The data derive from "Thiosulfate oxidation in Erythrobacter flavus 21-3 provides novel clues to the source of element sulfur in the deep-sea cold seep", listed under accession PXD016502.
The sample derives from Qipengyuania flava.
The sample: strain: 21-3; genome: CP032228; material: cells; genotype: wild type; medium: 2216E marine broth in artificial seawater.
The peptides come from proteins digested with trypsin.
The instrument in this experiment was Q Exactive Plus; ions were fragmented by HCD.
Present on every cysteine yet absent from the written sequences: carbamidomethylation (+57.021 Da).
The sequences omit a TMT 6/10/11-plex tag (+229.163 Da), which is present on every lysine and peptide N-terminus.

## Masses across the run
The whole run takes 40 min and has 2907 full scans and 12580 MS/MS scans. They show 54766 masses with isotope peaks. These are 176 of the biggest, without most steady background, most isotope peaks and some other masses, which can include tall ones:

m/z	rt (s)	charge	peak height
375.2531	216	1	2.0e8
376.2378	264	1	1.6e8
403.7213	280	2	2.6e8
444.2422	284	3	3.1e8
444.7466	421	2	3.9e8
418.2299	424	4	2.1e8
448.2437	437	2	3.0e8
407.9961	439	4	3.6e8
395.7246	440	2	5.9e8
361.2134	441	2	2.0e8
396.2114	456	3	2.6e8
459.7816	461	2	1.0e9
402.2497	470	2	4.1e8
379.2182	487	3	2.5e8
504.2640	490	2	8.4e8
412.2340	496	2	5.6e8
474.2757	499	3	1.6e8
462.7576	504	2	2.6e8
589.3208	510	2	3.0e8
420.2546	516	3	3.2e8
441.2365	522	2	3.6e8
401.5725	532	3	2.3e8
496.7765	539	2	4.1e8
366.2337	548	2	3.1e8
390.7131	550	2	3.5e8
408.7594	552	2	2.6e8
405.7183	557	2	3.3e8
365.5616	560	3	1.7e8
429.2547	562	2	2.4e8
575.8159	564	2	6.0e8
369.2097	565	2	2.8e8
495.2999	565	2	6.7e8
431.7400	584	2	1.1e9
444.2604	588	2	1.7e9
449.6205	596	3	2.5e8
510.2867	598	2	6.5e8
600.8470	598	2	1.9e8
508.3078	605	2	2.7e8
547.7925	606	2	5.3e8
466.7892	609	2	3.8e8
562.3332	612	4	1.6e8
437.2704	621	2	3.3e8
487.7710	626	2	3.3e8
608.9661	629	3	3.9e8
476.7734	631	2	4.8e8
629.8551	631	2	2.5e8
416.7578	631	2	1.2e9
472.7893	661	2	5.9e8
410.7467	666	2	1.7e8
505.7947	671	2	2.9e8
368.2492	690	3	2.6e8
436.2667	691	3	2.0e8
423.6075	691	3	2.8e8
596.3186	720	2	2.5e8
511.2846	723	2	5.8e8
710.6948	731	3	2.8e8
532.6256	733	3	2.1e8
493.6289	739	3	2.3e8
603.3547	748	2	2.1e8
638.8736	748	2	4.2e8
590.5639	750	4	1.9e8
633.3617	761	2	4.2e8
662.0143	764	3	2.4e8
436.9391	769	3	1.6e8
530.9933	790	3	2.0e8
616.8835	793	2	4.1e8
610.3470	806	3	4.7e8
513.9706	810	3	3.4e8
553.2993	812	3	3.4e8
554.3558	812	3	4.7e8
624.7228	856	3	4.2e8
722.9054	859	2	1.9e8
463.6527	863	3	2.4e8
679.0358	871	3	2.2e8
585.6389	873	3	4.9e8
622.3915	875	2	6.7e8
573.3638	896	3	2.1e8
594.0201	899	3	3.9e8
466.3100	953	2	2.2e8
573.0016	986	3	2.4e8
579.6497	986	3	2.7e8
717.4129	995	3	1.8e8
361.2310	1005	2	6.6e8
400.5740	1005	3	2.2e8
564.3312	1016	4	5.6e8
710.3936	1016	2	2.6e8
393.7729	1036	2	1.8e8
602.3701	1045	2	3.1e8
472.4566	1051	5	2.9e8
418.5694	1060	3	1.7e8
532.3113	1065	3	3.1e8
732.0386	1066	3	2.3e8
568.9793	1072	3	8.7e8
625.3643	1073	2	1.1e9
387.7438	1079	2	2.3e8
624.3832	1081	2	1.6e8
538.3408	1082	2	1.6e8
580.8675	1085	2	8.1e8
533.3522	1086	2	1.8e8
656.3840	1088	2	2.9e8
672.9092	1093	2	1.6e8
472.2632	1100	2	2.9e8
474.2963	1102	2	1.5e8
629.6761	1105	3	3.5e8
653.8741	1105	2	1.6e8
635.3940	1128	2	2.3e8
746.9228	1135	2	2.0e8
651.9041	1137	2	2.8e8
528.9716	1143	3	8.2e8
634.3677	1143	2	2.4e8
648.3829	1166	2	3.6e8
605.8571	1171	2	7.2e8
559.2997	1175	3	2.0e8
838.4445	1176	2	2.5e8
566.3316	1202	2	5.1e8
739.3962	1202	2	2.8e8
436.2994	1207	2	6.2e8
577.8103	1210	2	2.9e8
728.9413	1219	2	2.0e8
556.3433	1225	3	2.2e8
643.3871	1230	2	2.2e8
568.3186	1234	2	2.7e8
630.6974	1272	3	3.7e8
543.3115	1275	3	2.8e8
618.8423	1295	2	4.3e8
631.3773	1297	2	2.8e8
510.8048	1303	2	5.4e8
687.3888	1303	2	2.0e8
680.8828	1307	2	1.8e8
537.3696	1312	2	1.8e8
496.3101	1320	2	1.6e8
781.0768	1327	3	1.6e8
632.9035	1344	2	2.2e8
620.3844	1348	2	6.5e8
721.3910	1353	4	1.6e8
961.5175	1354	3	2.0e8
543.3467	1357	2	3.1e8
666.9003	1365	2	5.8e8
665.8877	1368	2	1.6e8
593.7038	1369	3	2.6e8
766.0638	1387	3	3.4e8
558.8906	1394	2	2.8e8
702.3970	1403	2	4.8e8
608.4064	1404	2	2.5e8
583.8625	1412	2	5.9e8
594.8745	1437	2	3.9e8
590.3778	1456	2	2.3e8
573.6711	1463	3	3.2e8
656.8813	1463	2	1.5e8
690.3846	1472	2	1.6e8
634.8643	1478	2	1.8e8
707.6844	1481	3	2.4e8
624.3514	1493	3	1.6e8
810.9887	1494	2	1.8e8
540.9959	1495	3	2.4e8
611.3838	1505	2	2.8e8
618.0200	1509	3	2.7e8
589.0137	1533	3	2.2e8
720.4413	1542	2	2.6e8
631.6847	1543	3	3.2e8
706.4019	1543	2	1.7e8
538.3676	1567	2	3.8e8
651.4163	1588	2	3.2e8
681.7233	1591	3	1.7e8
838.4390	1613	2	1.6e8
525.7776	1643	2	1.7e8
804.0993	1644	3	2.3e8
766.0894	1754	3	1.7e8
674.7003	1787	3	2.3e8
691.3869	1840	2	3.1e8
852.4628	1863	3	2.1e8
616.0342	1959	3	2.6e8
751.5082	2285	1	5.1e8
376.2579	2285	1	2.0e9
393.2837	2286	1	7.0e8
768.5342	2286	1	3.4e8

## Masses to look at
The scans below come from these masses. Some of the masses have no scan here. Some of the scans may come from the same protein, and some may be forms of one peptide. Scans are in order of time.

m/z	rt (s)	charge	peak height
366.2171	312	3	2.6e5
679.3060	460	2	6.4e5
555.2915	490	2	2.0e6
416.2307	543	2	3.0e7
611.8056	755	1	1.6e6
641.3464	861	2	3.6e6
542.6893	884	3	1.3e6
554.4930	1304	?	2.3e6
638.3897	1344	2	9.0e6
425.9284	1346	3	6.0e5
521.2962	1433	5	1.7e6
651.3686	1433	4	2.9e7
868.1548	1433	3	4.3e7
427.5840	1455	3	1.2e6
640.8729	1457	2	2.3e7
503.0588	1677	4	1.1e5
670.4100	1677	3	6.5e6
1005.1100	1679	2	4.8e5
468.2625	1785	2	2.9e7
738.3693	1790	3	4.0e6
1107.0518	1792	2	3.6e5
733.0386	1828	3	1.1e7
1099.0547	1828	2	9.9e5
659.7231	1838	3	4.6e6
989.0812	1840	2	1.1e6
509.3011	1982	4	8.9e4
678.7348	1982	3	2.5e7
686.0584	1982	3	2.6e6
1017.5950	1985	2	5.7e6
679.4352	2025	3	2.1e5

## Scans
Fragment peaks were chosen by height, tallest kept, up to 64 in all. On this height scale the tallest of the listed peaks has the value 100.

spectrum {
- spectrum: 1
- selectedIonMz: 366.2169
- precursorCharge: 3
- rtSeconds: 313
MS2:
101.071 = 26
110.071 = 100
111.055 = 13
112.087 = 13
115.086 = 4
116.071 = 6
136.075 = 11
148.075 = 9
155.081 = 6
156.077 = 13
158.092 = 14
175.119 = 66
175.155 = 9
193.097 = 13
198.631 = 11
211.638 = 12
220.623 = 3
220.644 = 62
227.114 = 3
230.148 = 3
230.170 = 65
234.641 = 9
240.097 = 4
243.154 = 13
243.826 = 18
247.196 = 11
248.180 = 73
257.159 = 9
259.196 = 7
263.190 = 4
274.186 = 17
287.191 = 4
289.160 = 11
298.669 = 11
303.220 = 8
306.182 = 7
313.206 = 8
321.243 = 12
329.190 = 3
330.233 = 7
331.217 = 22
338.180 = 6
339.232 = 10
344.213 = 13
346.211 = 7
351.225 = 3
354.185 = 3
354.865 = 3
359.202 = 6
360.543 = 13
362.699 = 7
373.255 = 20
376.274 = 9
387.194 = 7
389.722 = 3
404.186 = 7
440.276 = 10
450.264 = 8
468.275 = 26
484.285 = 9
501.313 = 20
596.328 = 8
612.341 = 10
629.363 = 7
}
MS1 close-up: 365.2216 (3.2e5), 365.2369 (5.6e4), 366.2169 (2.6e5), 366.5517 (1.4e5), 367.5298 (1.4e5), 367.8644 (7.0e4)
Interpretation: THQQVVR - secure, 99%
Source protein: Methylenetetrahydrofolate reductase (EKJ_08360, A0A3T1CG93, Qipengyuania flava)
What each peak is: imm H 110.07, y1 175.12, tag ion 230.17, b2 468.28, imm Q 101.07, b1 331.22, y3 373.26, y4 501.31, y2 274.19, y1-NH3 158.09, imm R-NH3 112.09, precursor-NH3+++ 360.54, b3++ 298.67, y5-NH3 612.34, a2 440.28, y2-NH3 257.16, b2++ 234.64, y4-NH3 484.29, b3 596.33, a1 303.22, b2-H2O 450.26, b4++ 362.70, b4-NH3++ 354.19

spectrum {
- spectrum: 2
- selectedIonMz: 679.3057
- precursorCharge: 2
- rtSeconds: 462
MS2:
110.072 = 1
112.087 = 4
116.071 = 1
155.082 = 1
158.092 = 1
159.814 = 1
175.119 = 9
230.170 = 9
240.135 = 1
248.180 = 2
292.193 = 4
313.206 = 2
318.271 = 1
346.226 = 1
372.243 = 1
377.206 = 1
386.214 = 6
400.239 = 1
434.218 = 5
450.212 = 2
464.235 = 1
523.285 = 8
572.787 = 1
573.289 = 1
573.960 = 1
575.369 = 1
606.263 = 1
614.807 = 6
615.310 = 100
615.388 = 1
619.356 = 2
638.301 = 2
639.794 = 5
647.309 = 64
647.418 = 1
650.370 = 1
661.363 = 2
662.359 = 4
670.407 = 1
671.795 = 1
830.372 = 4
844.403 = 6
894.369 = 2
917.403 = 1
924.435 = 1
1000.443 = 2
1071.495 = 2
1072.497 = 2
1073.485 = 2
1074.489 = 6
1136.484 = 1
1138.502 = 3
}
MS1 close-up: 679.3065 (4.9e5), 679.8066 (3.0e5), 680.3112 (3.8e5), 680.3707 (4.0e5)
Interpretation: unassigned

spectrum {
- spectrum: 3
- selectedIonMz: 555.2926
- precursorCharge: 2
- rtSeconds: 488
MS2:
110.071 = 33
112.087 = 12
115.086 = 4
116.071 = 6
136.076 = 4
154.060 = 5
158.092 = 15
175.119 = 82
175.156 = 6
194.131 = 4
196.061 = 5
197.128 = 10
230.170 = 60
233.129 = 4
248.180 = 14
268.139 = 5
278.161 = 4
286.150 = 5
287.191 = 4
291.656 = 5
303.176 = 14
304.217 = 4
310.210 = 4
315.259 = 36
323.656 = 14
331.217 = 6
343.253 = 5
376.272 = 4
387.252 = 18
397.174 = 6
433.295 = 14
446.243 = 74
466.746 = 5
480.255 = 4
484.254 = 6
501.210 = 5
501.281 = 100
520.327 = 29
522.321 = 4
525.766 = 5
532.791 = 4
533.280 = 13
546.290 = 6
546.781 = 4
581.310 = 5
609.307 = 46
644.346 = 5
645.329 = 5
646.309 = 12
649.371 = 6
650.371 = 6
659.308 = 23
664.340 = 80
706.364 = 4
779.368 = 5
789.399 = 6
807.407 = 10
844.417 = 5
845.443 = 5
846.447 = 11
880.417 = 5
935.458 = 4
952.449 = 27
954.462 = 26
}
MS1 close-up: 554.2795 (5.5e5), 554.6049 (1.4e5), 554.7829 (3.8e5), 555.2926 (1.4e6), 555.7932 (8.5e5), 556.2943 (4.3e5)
Interpretation: TDYPTQR - secure, 99%
Source protein: Response regulator (D0Y83_12410, A0A222EU02, Qipengyuania flava)
What each peak is: y4 501.28, y1 175.12, y5 664.34, b2 446.24, tag ion 230.17, b3 609.31, y1-NH3 158.09, y2 303.18, imm R-NH3 112.09, b5 807.41, y4-NH3 484.25, b1 331.22, b5-H2O 789.40, precursor-H2O++ 546.29, y6 779.37, a3 581.31, y2-NH3 286.15, b4 706.36, imm Y 136.08, precursor-NH3++ 546.78, b6 935.46

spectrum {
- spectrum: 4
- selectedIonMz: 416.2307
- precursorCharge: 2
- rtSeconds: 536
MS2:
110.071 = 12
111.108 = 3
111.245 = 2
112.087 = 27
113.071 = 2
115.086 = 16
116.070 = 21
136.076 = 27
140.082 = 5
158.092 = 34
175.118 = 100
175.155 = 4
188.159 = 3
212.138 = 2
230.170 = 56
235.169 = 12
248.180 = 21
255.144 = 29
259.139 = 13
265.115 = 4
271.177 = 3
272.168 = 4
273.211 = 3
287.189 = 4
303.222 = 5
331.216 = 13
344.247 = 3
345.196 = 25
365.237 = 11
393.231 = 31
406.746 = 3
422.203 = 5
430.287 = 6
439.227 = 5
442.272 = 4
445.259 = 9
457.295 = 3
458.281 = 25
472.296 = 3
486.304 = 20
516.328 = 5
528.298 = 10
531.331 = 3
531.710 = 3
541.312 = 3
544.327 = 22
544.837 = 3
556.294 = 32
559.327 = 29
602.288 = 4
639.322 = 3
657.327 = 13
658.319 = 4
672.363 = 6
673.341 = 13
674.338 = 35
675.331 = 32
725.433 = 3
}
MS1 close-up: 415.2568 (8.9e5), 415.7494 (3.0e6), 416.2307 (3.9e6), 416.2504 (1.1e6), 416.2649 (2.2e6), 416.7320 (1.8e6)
Interpretation: no reliable match

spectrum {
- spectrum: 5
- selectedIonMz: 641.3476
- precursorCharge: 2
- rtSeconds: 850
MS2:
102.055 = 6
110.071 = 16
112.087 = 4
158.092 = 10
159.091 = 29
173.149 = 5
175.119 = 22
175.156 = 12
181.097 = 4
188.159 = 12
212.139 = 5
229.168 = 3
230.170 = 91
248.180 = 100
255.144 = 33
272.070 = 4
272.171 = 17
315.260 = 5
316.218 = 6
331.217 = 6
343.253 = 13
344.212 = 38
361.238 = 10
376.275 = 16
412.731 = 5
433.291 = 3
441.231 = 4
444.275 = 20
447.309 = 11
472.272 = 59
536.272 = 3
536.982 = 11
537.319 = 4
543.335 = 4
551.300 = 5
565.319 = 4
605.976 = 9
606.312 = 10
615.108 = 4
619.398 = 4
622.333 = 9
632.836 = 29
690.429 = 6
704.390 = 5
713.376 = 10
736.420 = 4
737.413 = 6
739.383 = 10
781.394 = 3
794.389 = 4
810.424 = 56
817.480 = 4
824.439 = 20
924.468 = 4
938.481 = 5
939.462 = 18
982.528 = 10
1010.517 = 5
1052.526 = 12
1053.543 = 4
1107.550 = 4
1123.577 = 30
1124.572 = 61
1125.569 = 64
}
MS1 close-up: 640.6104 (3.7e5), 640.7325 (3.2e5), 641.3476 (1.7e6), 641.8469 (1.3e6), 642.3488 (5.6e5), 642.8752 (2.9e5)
Interpretation: NQPPASWPR - secure, 99%
Source protein: tRNA dimethylallyltransferase (miaA, A0A3T1CIT0, Qipengyuania flava)
What each peak is: tag ion 230.17, b2 472.27, y7 810.42, b1 344.21, y2-NH3 255.14, precursor-NH3++ 632.84, imm W 159.09, y1 175.12, b6 824.44, a2 444.28, y2 272.17, y6 713.38, a7 982.53, y1-NH3 158.09, a1 316.22, b5 737.41, y8 938.48, b7 1010.52, imm R-NH3 112.09

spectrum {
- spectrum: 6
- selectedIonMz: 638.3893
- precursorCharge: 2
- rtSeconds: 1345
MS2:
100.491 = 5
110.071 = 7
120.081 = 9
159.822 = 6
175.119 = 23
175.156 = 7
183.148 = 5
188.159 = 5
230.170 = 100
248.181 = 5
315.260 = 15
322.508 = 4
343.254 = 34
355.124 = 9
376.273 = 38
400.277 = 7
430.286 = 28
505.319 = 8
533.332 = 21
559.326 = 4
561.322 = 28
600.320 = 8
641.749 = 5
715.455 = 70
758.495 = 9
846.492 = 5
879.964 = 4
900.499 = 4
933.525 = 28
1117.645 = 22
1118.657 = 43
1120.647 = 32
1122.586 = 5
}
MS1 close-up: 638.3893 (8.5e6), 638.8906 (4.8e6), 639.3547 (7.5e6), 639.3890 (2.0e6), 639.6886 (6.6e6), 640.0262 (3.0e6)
Interpretation: LSMPLEK - secure, 99%
Source protein: RNA polymerase sigma factor RpoD (rpoD, A0A3T1CIW0, Qipengyuania flava)
What each peak is: tag ion 230.17, y4 715.46, y1 376.27, b1 343.25, y6 933.53, b2 430.29, b3 561.32, a3 533.33, a1 315.26, y2 505.32, y5 846.49, b6 900.50

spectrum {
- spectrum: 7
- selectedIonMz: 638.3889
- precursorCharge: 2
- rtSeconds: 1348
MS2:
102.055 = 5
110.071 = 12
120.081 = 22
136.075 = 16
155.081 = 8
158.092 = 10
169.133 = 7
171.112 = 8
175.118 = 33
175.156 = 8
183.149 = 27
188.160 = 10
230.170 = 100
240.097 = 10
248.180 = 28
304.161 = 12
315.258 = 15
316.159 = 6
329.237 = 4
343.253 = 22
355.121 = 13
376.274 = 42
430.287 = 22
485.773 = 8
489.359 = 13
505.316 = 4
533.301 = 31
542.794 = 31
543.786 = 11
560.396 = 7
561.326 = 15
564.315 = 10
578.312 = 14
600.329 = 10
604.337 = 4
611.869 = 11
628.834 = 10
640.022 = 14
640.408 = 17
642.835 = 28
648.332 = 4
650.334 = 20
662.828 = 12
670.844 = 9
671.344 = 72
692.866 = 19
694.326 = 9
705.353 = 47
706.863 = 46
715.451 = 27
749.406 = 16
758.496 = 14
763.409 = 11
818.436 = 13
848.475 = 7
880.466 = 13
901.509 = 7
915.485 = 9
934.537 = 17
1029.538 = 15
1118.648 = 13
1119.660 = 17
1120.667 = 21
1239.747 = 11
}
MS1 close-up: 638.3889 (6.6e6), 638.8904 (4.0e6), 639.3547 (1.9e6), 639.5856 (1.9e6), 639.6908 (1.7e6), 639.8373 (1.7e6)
The same precursor as scan 6 and at about the same time. Recurring here: that scan's b1, b2, b3, y1, y2 and y4.
Interpretation: LSMPLEK - probable, 90%
Source protein: RNA polymerase sigma factor RpoD (rpoD, A0A3T1CIW0, Qipengyuania flava)
What each peak is: tag ion 230.17, y1 376.27, y4 715.45, b1 343.25, b2 430.29, a1 315.26, b3 561.33, imm E 102.06, y2 505.32

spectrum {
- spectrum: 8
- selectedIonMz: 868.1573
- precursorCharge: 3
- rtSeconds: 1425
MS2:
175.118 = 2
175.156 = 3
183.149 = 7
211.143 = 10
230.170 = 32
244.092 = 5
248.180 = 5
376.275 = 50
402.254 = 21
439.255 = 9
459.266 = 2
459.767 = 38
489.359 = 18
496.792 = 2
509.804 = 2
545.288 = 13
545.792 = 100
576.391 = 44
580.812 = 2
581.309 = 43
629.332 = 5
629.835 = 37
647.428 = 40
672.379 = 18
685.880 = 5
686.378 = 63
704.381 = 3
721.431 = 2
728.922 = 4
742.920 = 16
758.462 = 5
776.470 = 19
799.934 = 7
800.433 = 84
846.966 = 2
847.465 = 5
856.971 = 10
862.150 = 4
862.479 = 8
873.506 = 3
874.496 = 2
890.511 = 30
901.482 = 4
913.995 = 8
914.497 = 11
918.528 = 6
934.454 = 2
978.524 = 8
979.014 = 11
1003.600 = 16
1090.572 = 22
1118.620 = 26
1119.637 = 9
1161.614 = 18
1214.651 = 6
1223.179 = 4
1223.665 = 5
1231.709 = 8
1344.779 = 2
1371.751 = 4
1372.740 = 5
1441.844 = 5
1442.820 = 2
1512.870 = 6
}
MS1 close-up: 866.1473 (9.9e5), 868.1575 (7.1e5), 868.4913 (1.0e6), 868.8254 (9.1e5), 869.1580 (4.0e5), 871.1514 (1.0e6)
Interpretation: TKDDGDAPLIDLNEASIK - secure, 99%
Source protein: RNA polymerase sigma factor RpoD (rpoD, A0A3T1CIW0, Qipengyuania flava)
What each peak is: b6++ 545.79, b11++ 800.43, b9++ 686.38, y1 376.28, y3 576.39, b7++ 581.31, y4 647.43, b4++ 459.77, b8++ 629.84, tag ion 230.17, y6 890.51, y8 1118.62, b6 1090.57, b3++ 402.25, y5 776.47, y2 489.36, b7 1161.61, y7 1003.60, b10++ 742.92, b13++ M+1 914.50, internal PL 211.14, b12++ 856.97, internal PLID 439.26, b13++ 914.00, b14++ 978.52, precursor-NH3+++ 862.48, y9 1231.71, internal PL-CO 183.15, y12 1512.87, b4 918.53, internal NE 244.09, y5-H2O 758.46, y11 1441.84, b9 1371.75, precursor-H2O+++ 862.15, y11++ 721.43, y10 1344.78

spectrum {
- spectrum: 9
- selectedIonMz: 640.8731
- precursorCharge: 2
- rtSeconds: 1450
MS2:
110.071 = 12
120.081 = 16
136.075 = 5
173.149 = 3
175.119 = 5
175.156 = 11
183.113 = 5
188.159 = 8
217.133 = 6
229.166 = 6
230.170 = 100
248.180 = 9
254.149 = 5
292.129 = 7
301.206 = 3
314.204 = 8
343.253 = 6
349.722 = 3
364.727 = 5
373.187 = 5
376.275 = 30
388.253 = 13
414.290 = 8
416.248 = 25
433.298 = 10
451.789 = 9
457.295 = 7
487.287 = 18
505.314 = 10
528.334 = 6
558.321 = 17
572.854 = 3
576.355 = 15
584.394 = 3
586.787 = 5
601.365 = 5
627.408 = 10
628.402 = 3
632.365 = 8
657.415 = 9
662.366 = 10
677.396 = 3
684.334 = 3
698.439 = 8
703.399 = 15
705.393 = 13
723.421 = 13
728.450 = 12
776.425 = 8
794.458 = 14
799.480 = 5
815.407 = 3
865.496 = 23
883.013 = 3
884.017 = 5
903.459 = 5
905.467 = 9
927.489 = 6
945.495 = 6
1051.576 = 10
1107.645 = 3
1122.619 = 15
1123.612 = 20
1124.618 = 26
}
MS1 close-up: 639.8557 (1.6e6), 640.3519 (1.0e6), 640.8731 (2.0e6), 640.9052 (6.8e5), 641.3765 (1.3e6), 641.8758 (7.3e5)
Interpretation: WAAFAEK - secure, 99%
Source protein: RNA polymerase sigma factor RpoD (rpoD, A0A3T1CIW0, Qipengyuania flava)
What each peak is: tag ion 230.17, y1 376.28, b1 416.25, y6 865.50, b2 487.29, b3 558.32, imm F 120.08, y3 576.36, y5 794.46, b4 705.39, y4 723.42, a1 388.25, y2 505.31, b6 905.47, precursor-NH3++ 632.37, b5 776.43, a4 677.40

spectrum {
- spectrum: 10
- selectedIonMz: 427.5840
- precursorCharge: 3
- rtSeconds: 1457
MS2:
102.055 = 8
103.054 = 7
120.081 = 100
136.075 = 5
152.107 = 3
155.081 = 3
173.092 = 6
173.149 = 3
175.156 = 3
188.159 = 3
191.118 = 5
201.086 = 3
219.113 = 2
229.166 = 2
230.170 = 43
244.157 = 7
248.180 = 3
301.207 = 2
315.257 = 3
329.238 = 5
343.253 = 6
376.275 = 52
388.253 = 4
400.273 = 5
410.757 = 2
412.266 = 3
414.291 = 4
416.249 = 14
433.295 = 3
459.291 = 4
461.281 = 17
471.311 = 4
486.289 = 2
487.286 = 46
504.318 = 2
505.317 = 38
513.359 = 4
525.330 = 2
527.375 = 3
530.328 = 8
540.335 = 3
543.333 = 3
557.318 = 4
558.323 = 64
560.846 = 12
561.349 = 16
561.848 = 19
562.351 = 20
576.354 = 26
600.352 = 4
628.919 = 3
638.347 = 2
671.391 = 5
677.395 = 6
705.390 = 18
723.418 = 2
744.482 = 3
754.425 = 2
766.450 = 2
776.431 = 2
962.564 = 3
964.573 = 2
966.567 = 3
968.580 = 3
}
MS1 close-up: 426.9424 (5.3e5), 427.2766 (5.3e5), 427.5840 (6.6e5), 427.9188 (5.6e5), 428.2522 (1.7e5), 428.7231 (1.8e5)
The same neutral mass as scan 9, in a different charge state and at about the same time. The peaks in common include scan 9's b2, b3, b4, b5, y1, y2, y3 and y4.
Interpretation: WAAFAEK - secure, 99%
Source protein: RNA polymerase sigma factor RpoD (rpoD, A0A3T1CIW0, Qipengyuania flava)
What each peak is: imm F 120.08, b3 558.32, y1 376.28, b2 487.29, tag ion 230.17, y2 505.32, y3 576.35, b4 705.39, b1 416.25, imm E 102.06, a3 530.33, y2-H2O++ 244.16, a4 677.40, internal AE-CO 173.09, internal AF-CO 191.12, a1 388.25, a2 459.29, internal AE 201.09, y4 723.42, internal AF 219.11, b5 776.43

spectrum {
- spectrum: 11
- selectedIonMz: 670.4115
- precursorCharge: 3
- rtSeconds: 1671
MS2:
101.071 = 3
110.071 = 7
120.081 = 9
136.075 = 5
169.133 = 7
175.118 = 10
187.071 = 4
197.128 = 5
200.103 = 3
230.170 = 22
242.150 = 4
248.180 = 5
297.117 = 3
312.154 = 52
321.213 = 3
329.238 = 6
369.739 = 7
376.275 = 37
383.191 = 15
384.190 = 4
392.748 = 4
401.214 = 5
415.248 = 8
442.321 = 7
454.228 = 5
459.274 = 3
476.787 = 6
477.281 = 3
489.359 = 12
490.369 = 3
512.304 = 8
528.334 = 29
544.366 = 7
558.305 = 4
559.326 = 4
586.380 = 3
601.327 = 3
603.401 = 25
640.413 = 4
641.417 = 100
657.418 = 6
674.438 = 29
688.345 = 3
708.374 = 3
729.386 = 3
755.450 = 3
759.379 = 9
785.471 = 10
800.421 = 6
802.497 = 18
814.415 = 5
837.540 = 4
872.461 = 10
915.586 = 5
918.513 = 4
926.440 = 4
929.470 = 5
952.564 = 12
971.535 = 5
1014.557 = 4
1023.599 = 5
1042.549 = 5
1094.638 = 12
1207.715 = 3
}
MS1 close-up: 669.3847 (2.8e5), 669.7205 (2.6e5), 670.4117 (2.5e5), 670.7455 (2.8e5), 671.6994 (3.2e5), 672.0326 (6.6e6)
Interpretation: NAIIPVDAAIQANLK - secure, 99%
Source protein: RNA polymerase sigma factor RpoD (rpoD, A0A3T1CIW0, Qipengyuania flava)
What each peak is: b4 641.42, internal PVD 312.15, y1 376.28, y4 674.44, b3 528.33, y3 603.40, tag ion 230.17, y5 802.50, internal PVDA 383.19, y2 489.36, b9 1094.64, b7 952.56, y5-NH3 785.47, b2 415.25, internal PV-CO 169.13, y4-NH3 657.42, internal PV 197.13, b8 1023.60, internal PVDAA 454.23, y6 915.59, internal IQ 242.15, internal DA 187.07, b6 837.54, imm Q 101.07, y3-NH3 586.38, internal QA 200.10, b10 1207.72

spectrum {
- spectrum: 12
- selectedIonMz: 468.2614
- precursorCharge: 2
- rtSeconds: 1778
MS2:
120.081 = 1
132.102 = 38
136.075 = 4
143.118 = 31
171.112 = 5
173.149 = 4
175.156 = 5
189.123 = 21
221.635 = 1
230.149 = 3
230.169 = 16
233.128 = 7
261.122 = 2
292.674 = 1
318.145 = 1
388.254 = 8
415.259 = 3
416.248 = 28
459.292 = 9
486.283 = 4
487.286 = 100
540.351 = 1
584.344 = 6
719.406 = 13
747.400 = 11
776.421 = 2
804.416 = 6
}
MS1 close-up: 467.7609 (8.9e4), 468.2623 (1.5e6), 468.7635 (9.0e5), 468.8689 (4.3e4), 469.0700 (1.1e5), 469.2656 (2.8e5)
Interpretation: no confident match

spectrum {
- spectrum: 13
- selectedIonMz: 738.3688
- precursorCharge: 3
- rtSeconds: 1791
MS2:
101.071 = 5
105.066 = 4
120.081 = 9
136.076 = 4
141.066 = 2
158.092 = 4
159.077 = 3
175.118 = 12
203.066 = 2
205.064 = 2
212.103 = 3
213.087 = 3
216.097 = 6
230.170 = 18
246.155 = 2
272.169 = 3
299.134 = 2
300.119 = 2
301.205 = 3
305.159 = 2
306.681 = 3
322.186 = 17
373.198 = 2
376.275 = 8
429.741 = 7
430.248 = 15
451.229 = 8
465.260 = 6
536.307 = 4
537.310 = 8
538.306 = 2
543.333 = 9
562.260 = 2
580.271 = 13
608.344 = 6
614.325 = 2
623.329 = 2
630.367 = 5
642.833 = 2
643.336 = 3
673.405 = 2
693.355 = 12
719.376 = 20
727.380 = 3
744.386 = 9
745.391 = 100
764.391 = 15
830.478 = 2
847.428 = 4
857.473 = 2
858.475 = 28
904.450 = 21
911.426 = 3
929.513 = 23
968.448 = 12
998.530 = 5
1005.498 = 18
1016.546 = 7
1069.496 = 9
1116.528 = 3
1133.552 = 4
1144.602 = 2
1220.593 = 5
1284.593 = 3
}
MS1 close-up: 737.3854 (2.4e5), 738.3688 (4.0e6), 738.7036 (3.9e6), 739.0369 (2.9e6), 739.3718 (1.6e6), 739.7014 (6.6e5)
Interpretation: AEISDIASQTGM[Oxidation]ALEEFR - secure, 99%
Source protein: RNA polymerase sigma factor RpoD (rpoD, A0A3T1CIW0, Qipengyuania flava)
What each peak is: b5 745.39, b6 858.48, b7 929.51, y8-CH4SO 904.45, tag ion 230.17, y9-CH4SO 1005.50, y2 322.19, b2 430.25, y6 764.39, y4 580.27, y8 968.45, y1 175.12, y5 693.36, y9 1069.50, b3 543.33, imm F 120.08, y3 451.23, b8 1016.55, internal SQ 216.10, b4 630.37, imm Q 101.07, b8-H2O 998.53, y11-CH4SO 1220.59, y7-CH4SO 847.43, y1-NH3 158.09, y10-CH4SO 1133.55, internal AS 159.08, b5-H2O 727.38, y7 911.43, y11 1284.59, b1 301.21, y2-NH3 305.16, b9 1144.60, a6 830.48, y4-H2O 562.26, internal SD 203.07, internal AS-H2O 141.07, internal GM[Oxidation] 205.06

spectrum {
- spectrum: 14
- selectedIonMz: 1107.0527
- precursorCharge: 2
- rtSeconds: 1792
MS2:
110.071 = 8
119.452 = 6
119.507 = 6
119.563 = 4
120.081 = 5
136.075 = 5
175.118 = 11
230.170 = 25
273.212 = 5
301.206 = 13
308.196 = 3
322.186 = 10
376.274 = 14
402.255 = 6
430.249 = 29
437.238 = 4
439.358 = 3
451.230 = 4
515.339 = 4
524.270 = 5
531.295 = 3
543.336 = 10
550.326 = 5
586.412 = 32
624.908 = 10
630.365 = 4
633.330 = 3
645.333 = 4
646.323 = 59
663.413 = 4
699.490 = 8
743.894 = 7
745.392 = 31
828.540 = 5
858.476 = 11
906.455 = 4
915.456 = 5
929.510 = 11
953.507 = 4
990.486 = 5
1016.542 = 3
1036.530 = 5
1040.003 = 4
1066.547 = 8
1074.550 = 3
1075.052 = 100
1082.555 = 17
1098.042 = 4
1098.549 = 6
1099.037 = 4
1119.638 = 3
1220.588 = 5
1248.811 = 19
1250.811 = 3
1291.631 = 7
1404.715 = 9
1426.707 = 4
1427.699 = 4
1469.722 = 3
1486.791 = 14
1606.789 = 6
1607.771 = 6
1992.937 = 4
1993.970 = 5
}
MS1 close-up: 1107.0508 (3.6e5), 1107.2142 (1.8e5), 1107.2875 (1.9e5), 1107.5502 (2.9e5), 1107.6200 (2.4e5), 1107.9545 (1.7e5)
The same neutral mass as scan 13, at another charge and at about the same time. The peaks in common include scan 13's b4, b5, b6, b7, b8, y1, y2 and y3.
Interpretation: AEISDIASQTGM[Oxidation]ALEEFR - secure, 99%
Source protein: RNA polymerase sigma factor RpoD (rpoD, A0A3T1CIW0, Qipengyuania flava)
What each peak is: precursor-CH4SO++ 1075.05, b5 745.39, b2 430.25, tag ion 230.17, b1 301.21, b7 929.51, y1 175.12, b6 858.48, y2 322.19, b3 543.34, y13-CH4SO 1404.72, y12-CH4SO 1291.63, precursor-H2O++ M+1 1098.55, a2 402.26, a1 273.21, imm F 120.08, y11-CH4SO 1220.59, precursor-H2O++ 1098.04, y3 451.23, a3 515.34, b4 630.37, b8 1016.54

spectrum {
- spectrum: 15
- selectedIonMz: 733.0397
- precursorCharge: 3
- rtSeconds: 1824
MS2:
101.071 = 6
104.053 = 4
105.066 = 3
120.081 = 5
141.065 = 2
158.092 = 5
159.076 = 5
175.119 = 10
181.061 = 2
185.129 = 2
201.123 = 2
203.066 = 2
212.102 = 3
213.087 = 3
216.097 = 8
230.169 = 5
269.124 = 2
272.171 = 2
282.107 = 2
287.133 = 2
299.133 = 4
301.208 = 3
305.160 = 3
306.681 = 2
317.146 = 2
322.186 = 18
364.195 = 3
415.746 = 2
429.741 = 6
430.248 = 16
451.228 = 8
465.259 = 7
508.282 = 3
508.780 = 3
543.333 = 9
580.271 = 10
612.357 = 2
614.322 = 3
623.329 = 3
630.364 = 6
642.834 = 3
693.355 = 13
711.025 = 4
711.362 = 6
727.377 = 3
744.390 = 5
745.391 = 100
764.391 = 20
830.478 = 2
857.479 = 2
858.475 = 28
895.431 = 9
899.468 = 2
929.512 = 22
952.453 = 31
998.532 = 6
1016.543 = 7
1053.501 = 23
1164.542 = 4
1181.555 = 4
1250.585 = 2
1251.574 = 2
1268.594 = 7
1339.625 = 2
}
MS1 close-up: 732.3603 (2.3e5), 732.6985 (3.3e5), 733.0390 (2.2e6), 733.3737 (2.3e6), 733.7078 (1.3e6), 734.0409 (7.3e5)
Relative to scan 13, the neutral mass is about 15.99 Da lighter. Recurring here: scan 13's b7, b8, y1, y2, y3, y4, y5 and y6. Shifted by that mass: scan 13's y7 to 895.43, y8 to 952.45, y9 to 1053.50, y11 to 1268.59.
Interpretation: AEISDIASQTGMALEEFR - secure, 99%
Source protein: RNA polymerase sigma factor RpoD (rpoD, A0A3T1CIW0, Qipengyuania flava)
What each peak is: b5 745.39, y8 952.45, b6 858.48, y9 1053.50, b7 929.51, y6 764.39, y2 322.19, b2 430.25, y5 693.36, y4 580.27, y1 175.12, b3 543.33, y7 895.43, internal SQ 216.10, y3 451.23, y11 1268.59, b8 1016.54, b4 630.36, imm Q 101.07, b8-H2O 998.53, imm F 120.08, tag ion 230.17, y1-NH3 158.09, internal AS 159.08, internal SQT-H2O 299.13, y10 1181.56, y10-NH3 1164.54, imm M 104.05, y2-NH3 305.16, b1 301.21, internal ASQ-H2O 269.12, internal SD 203.07, y11-NH3 1251.57, internal SQT 317.15, internal IS 201.12, a6 830.48, y11-H2O 1250.59, b4-H2O 612.36, y12 1339.63, internal ASQ 287.13, internal IA 185.13, internal AS-H2O 141.07

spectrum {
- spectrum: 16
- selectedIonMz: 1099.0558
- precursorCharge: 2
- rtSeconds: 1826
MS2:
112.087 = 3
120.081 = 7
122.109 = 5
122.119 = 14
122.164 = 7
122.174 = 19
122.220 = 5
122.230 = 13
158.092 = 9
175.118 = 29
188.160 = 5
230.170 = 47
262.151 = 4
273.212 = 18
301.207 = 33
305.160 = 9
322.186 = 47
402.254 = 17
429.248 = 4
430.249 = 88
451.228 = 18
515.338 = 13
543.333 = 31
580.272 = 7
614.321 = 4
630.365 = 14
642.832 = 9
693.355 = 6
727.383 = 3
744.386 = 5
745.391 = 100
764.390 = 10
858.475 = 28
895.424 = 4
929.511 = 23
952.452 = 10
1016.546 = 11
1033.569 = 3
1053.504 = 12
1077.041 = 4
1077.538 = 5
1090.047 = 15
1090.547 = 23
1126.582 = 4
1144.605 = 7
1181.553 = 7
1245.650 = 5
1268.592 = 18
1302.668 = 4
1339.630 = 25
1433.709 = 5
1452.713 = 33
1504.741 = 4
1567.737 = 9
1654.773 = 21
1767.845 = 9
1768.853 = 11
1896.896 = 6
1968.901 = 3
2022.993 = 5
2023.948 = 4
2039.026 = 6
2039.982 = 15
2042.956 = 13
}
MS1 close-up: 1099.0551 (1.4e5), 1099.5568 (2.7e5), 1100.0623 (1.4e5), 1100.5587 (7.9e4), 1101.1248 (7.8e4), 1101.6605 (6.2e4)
Same neutral mass as scan 15, in a different charge state and at about the same time. Recurring here: that scan's y5, y6, y7, y8, y9, y10, y11 and y12.
Interpretation: AEISDIASQTGMALEEFR - secure, 99%
Source protein: RNA polymerase sigma factor RpoD (rpoD, A0A3T1CIW0, Qipengyuania flava)
What each peak is: b5 745.39, b2 430.25, tag ion 230.17, y2 322.19, y13 1452.71, b1 301.21, b3 543.33, y1 175.12, b6 858.48, y12 1339.63, b7 929.51, precursor-NH3++ 1090.55, y15 1654.77, y11 1268.59, a1 273.21, y3 451.23, a2 402.25, precursor-H2O++ 1090.05, b4 630.37, a3 515.34, y9 1053.50, y16 M+1 1768.85, b8 1016.55, y8 952.45, y6 764.39, y2-NH3 305.16, y16 1767.85, y1-NH3 158.09, y14 1567.74, imm F 120.08, b9 1144.61, y10 1181.55, y4 580.27, y17 1896.90, y5 693.36, b17 2022.99, b10 1245.65, b12 1433.71, b9-H2O 1126.58, y7 895.42, b11 1302.67, b13 1504.74, b5-H2O 727.38, imm R-NH3 112.09

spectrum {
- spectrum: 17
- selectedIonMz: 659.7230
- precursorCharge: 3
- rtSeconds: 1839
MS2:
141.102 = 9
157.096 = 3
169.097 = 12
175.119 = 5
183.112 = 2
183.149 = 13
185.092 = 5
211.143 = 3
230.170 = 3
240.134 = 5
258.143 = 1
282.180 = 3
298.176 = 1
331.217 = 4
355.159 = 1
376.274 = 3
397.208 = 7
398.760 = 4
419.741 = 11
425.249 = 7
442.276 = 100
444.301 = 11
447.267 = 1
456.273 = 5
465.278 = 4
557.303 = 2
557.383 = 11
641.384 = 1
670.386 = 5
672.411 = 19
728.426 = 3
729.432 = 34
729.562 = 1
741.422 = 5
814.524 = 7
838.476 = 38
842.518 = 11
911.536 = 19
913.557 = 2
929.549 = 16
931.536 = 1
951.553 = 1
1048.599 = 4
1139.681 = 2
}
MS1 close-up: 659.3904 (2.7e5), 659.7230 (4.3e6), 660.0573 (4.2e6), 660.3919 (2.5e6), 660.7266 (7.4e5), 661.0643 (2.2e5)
Interpretation: TLLDGISPIPAIDPGIR - secure, 99%
Source protein: tRNA dimethylallyltransferase (miaA, A0A3T1CIT0, Qipengyuania flava)
What each peak is: y4 442.28, y8 838.48, b5 729.43, b7-H2O 911.54, b4 672.41, b7 929.55, internal PI-CO 183.15, internal PA 169.10, y8++ 419.74, b3 557.38, b2 444.30, b6 842.52, internal PA-CO 141.10, a6 814.52, internal PAID 397.21, y4-NH3 425.25, y1 175.12, internal GIS-H2O 240.13, y7 741.42, internal SP 185.09, y6 670.39, b1 331.22, tag ion 230.17, internal PI 211.14, internal SP-CO 157.10, internal IPA 282.18, b9 1139.68, y5 557.30, internal ISP 298.18, internal GIS 258.14, y9 951.55

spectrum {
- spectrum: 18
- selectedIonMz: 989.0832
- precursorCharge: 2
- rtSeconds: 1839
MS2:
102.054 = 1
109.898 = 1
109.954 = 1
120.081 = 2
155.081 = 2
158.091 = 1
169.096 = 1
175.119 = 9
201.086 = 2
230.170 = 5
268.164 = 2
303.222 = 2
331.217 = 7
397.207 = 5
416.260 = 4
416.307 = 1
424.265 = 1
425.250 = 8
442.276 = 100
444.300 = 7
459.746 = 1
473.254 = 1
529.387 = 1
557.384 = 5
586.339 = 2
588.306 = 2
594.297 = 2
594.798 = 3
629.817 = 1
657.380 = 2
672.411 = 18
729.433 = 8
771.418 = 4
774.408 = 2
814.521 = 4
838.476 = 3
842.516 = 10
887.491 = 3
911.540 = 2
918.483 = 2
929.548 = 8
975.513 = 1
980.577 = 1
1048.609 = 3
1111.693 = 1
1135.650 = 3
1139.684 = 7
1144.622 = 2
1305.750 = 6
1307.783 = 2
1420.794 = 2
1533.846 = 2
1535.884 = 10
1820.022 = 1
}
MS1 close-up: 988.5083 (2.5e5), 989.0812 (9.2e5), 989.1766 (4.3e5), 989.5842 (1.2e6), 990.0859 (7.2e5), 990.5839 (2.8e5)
The same neutral mass as scan 17, at another charge and at about the same time. Recurring here: that scan's b4, b5, b6, b7, b9, y1, y4 and y8.
Interpretation: TLLDGISPIPAIDPGIR - secure, 99%
Source protein: tRNA dimethylallyltransferase (miaA, A0A3T1CIT0, Qipengyuania flava)
What each peak is: y4 442.28, b4 672.41, b13 1535.88, b6 842.52, y1 175.12, b7 929.55, y4-NH3 425.25, b5 729.43, b9 1139.68, b2 444.30, b1 331.22, y13 1305.75, b3 557.38, tag ion 230.17, internal PAID 397.21, a6 814.52, y11 1135.65, y8 838.48, y10 1048.61, b7-H2O 911.54, internal PG 155.08, a1 303.22, b11 1307.78, y15 1533.85, internal PGI 268.16, y4-H2O 424.27, internal PA 169.10, a3 529.39, y1-NH3 158.09, a9 1111.69, a2 416.31
Another precursor seems to contribute: DQIANFGTEAEVSEVGTVLSVGDGIAR, charge 3, m/z 988.51; its peaks: y4 416.26, b2 473.25, b3 586.34, y6 588.31, b4 657.38, b5 771.42, y8 774.41, y9 887.49, b6 918.48, b7 975.51, y12 1144.62

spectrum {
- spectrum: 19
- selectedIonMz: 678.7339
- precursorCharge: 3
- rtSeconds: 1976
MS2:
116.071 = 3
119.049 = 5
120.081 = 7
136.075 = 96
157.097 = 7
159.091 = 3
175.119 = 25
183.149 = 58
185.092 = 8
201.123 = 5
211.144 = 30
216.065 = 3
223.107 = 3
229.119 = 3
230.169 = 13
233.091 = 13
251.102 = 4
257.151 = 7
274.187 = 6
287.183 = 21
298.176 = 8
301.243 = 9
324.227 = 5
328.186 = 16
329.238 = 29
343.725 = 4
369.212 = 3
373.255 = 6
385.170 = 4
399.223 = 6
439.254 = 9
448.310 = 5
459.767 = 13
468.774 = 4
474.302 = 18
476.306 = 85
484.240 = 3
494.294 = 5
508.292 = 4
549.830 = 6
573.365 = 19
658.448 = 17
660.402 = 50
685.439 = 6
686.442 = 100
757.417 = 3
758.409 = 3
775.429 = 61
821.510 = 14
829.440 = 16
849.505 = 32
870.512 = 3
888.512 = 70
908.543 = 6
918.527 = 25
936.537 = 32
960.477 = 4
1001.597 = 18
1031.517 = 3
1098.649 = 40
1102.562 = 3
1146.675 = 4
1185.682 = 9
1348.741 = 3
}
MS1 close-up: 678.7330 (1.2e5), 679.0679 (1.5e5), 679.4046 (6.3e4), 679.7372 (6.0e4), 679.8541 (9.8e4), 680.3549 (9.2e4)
Interpretation: VFPLYSPILDSVTVVR - secure, 99%
Source protein: Large ribosomal subunit protein bL19 (rplS, A0A222EU51, Qipengyuania flava)
What each peak is: b4 686.44, imm Y 136.08, b2 476.31, y8 888.51, y7 775.43, internal PL-CO 183.15, y6 660.40, y10 1098.65, b6 936.54, b5 849.51, internal PL 211.14, b1 329.24, b6-H2O 918.53, y1 175.12, y9 1001.60, y4 474.30, a4 658.45, a5 821.51, tag ion 230.17, internal YS-H2O 233.09, y11 1185.68, internal PILD 439.25, a1 301.24, internal SPI 298.18, internal SP 185.09, internal SP-CO 157.10, imm F 120.08, y2 274.19, y3 373.26, a6 908.54, y10++ 549.83, a2 448.31, internal VT 201.12, internal PIL 324.23, internal YS 251.10, b8 1146.68, y12 1348.74, y7-H2O 757.42, internal YS-CO 223.11, y7-NH3 758.41, internal LD 229.12

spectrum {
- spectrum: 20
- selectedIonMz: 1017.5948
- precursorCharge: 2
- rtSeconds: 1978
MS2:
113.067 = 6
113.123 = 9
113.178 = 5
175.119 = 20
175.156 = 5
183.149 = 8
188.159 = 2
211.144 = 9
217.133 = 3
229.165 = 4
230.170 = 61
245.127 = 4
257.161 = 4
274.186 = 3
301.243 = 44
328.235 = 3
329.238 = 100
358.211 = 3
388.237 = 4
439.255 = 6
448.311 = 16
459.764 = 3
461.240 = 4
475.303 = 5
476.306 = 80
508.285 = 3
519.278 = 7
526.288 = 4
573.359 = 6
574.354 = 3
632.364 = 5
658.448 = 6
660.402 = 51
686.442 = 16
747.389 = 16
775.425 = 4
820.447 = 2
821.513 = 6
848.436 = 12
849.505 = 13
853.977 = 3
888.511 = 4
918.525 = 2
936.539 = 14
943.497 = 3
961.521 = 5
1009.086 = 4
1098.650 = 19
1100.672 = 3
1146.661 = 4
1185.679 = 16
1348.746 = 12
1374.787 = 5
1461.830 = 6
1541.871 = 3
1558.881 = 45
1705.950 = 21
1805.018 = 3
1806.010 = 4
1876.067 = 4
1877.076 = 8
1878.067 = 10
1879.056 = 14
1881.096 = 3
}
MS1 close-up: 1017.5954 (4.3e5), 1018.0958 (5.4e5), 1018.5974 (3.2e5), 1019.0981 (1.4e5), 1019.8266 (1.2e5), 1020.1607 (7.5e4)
Same neutral mass as scan 19, at another charge and at about the same time. Shared peaks include scan 19's y1, y2, y6, y7, y8, y10, y11 and y12.
Interpretation: VFPLYSPILDSVTVVR - secure, 99%
Source protein: Large ribosomal subunit protein bL19 (rplS, A0A222EU51, Qipengyuania flava)
What each peak is: b1 329.24, b2 476.31, tag ion 230.17, y6 660.40, y14 1558.88, a1 301.24, y15 1705.95, y1 175.12, y10 1098.65, b4 686.44, y11 1185.68, a2 448.31, b6 936.54, b5 849.51, y12 1348.75, internal PL 211.14, internal PL-CO 183.15, internal PILD 439.26, b3 573.36, a5 821.51, a4 658.45, b10 1374.79, y7 775.43, y2-NH3 257.16, y8 888.51, precursor-NH3++ 1009.09, internal PLYS 461.24, internal PILDS 526.29, internal FP 245.13, internal FP-CO 217.13, internal FPL 358.21, y2 274.19, b6-H2O 918.53

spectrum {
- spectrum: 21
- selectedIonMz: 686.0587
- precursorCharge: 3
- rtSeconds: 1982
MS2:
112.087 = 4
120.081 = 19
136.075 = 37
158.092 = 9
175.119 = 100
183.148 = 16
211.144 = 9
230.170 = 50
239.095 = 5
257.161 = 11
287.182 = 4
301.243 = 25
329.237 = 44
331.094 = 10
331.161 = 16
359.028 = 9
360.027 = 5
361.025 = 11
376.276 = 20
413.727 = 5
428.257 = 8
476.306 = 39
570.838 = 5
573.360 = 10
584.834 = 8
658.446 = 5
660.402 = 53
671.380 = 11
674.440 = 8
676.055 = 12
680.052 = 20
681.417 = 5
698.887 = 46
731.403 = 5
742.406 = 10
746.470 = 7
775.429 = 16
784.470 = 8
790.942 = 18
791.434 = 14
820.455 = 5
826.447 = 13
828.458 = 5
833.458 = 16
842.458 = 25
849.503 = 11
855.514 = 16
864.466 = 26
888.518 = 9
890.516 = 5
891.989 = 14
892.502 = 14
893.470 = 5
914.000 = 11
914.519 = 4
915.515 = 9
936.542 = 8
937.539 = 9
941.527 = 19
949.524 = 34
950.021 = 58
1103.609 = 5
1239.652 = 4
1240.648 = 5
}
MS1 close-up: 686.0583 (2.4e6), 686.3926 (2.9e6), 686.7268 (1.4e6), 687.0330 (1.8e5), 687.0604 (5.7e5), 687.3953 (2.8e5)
Interpretation: unassigned

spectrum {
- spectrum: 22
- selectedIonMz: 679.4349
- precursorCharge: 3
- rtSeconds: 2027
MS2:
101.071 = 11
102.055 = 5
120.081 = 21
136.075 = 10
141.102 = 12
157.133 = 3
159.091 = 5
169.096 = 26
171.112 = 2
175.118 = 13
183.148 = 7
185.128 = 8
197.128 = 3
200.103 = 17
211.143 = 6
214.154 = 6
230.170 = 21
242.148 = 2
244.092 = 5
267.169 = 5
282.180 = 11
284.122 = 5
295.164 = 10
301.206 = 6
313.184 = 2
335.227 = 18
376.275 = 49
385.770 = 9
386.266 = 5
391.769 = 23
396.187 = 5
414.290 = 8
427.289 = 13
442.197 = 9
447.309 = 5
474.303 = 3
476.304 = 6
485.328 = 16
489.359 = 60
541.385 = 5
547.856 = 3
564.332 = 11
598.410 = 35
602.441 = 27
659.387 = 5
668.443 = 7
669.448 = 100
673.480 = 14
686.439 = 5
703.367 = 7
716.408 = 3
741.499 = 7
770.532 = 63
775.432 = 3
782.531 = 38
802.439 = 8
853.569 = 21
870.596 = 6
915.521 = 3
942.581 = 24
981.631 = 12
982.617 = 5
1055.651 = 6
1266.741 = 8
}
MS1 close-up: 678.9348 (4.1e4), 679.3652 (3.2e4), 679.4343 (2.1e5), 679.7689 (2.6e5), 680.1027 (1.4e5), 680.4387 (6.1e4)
Interpretation: ALALALAQLGDPAILK - secure, 99%
Source protein: Cysteine biosynthesis protein (D0Y83_03235, A0A5P6N8S4, Qipengyuania flava)
What each peak is: b5 669.45, y5 770.53, y2 489.36, y1 376.28, b6 782.53, b4 598.41, y3 602.44, internal PA 169.10, y7 942.58, tag ion 230.17, b7 853.57, internal AQ 200.10, b3 485.33, y4 673.48, internal PA-CO 141.10, b8 981.63, internal PAI 282.18, imm Q 101.07, y5++ 385.77, b2 414.29, internal LA 185.13, internal QL-CO 214.15, b1 301.21, internal DPA 284.12, internal LA-CO 157.13, internal LAQ 313.18, internal QL 242.15, internal LG 171.11

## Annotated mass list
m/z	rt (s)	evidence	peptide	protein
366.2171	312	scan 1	THQQVVR	Methylenetetrahydrofolate reductase (A0A3T1CG93)
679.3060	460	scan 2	unassigned	-
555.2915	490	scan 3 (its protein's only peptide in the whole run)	TDYPTQR	Response regulator (A0A222EU02) (rests on one peptide)
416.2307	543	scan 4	unassigned	-
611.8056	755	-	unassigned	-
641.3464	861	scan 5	NQPPASWPR	miaA
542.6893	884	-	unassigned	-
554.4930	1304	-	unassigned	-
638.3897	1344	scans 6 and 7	LSMPLEK	rpoD
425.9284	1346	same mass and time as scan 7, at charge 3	LSMPLEK	rpoD
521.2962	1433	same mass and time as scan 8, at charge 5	TKDDGDAPLIDLNEASIK	rpoD
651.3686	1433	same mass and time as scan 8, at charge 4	TKDDGDAPLIDLNEASIK	rpoD
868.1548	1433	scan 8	TKDDGDAPLIDLNEASIK	rpoD
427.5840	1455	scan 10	WAAFAEK	rpoD
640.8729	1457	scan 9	WAAFAEK	rpoD
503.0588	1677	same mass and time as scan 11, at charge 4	NAIIPVDAAIQANLK	rpoD
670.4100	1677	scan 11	NAIIPVDAAIQANLK	rpoD
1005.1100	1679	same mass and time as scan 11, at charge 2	NAIIPVDAAIQANLK	rpoD
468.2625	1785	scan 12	unassigned	-
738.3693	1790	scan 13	AEISDIASQTGM[Oxidation]ALEEFR	rpoD
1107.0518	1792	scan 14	AEISDIASQTGM[Oxidation]ALEEFR	rpoD
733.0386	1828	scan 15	AEISDIASQTGMALEEFR	rpoD
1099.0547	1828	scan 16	AEISDIASQTGMALEEFR	rpoD
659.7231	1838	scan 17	TLLDGISPIPAIDPGIR	miaA
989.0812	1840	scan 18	TLLDGISPIPAIDPGIR	miaA
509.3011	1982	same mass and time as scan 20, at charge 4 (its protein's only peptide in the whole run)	VFPLYSPILDSVTVVR	rplS (rests on one peptide)
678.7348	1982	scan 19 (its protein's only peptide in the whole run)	VFPLYSPILDSVTVVR	rplS (rests on one peptide)
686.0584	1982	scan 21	unassigned	-
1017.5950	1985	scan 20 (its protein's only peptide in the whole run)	VFPLYSPILDSVTVVR	rplS (rests on one peptide)
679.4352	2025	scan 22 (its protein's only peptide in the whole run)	ALALALAQLGDPAILK	Cysteine biosynthesis protein (A0A5P6N8S4) (rests on one peptide)

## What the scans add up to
- Scans 5, 17 and 18: 2 peptides of tRNA dimethylallyltransferase (miaA, A0A3T1CIT0, Qipengyuania flava). These scans cover residues 119-135 and 289-297 of its 317 residues.
- Scans 6, 7, 8, 9, 10, 11, 13, 14, 15 and 16: 5 peptides of RNA polymerase sigma factor RpoD (rpoD, A0A3T1CIW0, Qipengyuania flava). These scans cover residues 7-24, 380-386, 396-413, 541-547 and 581-595 of its 667 residues.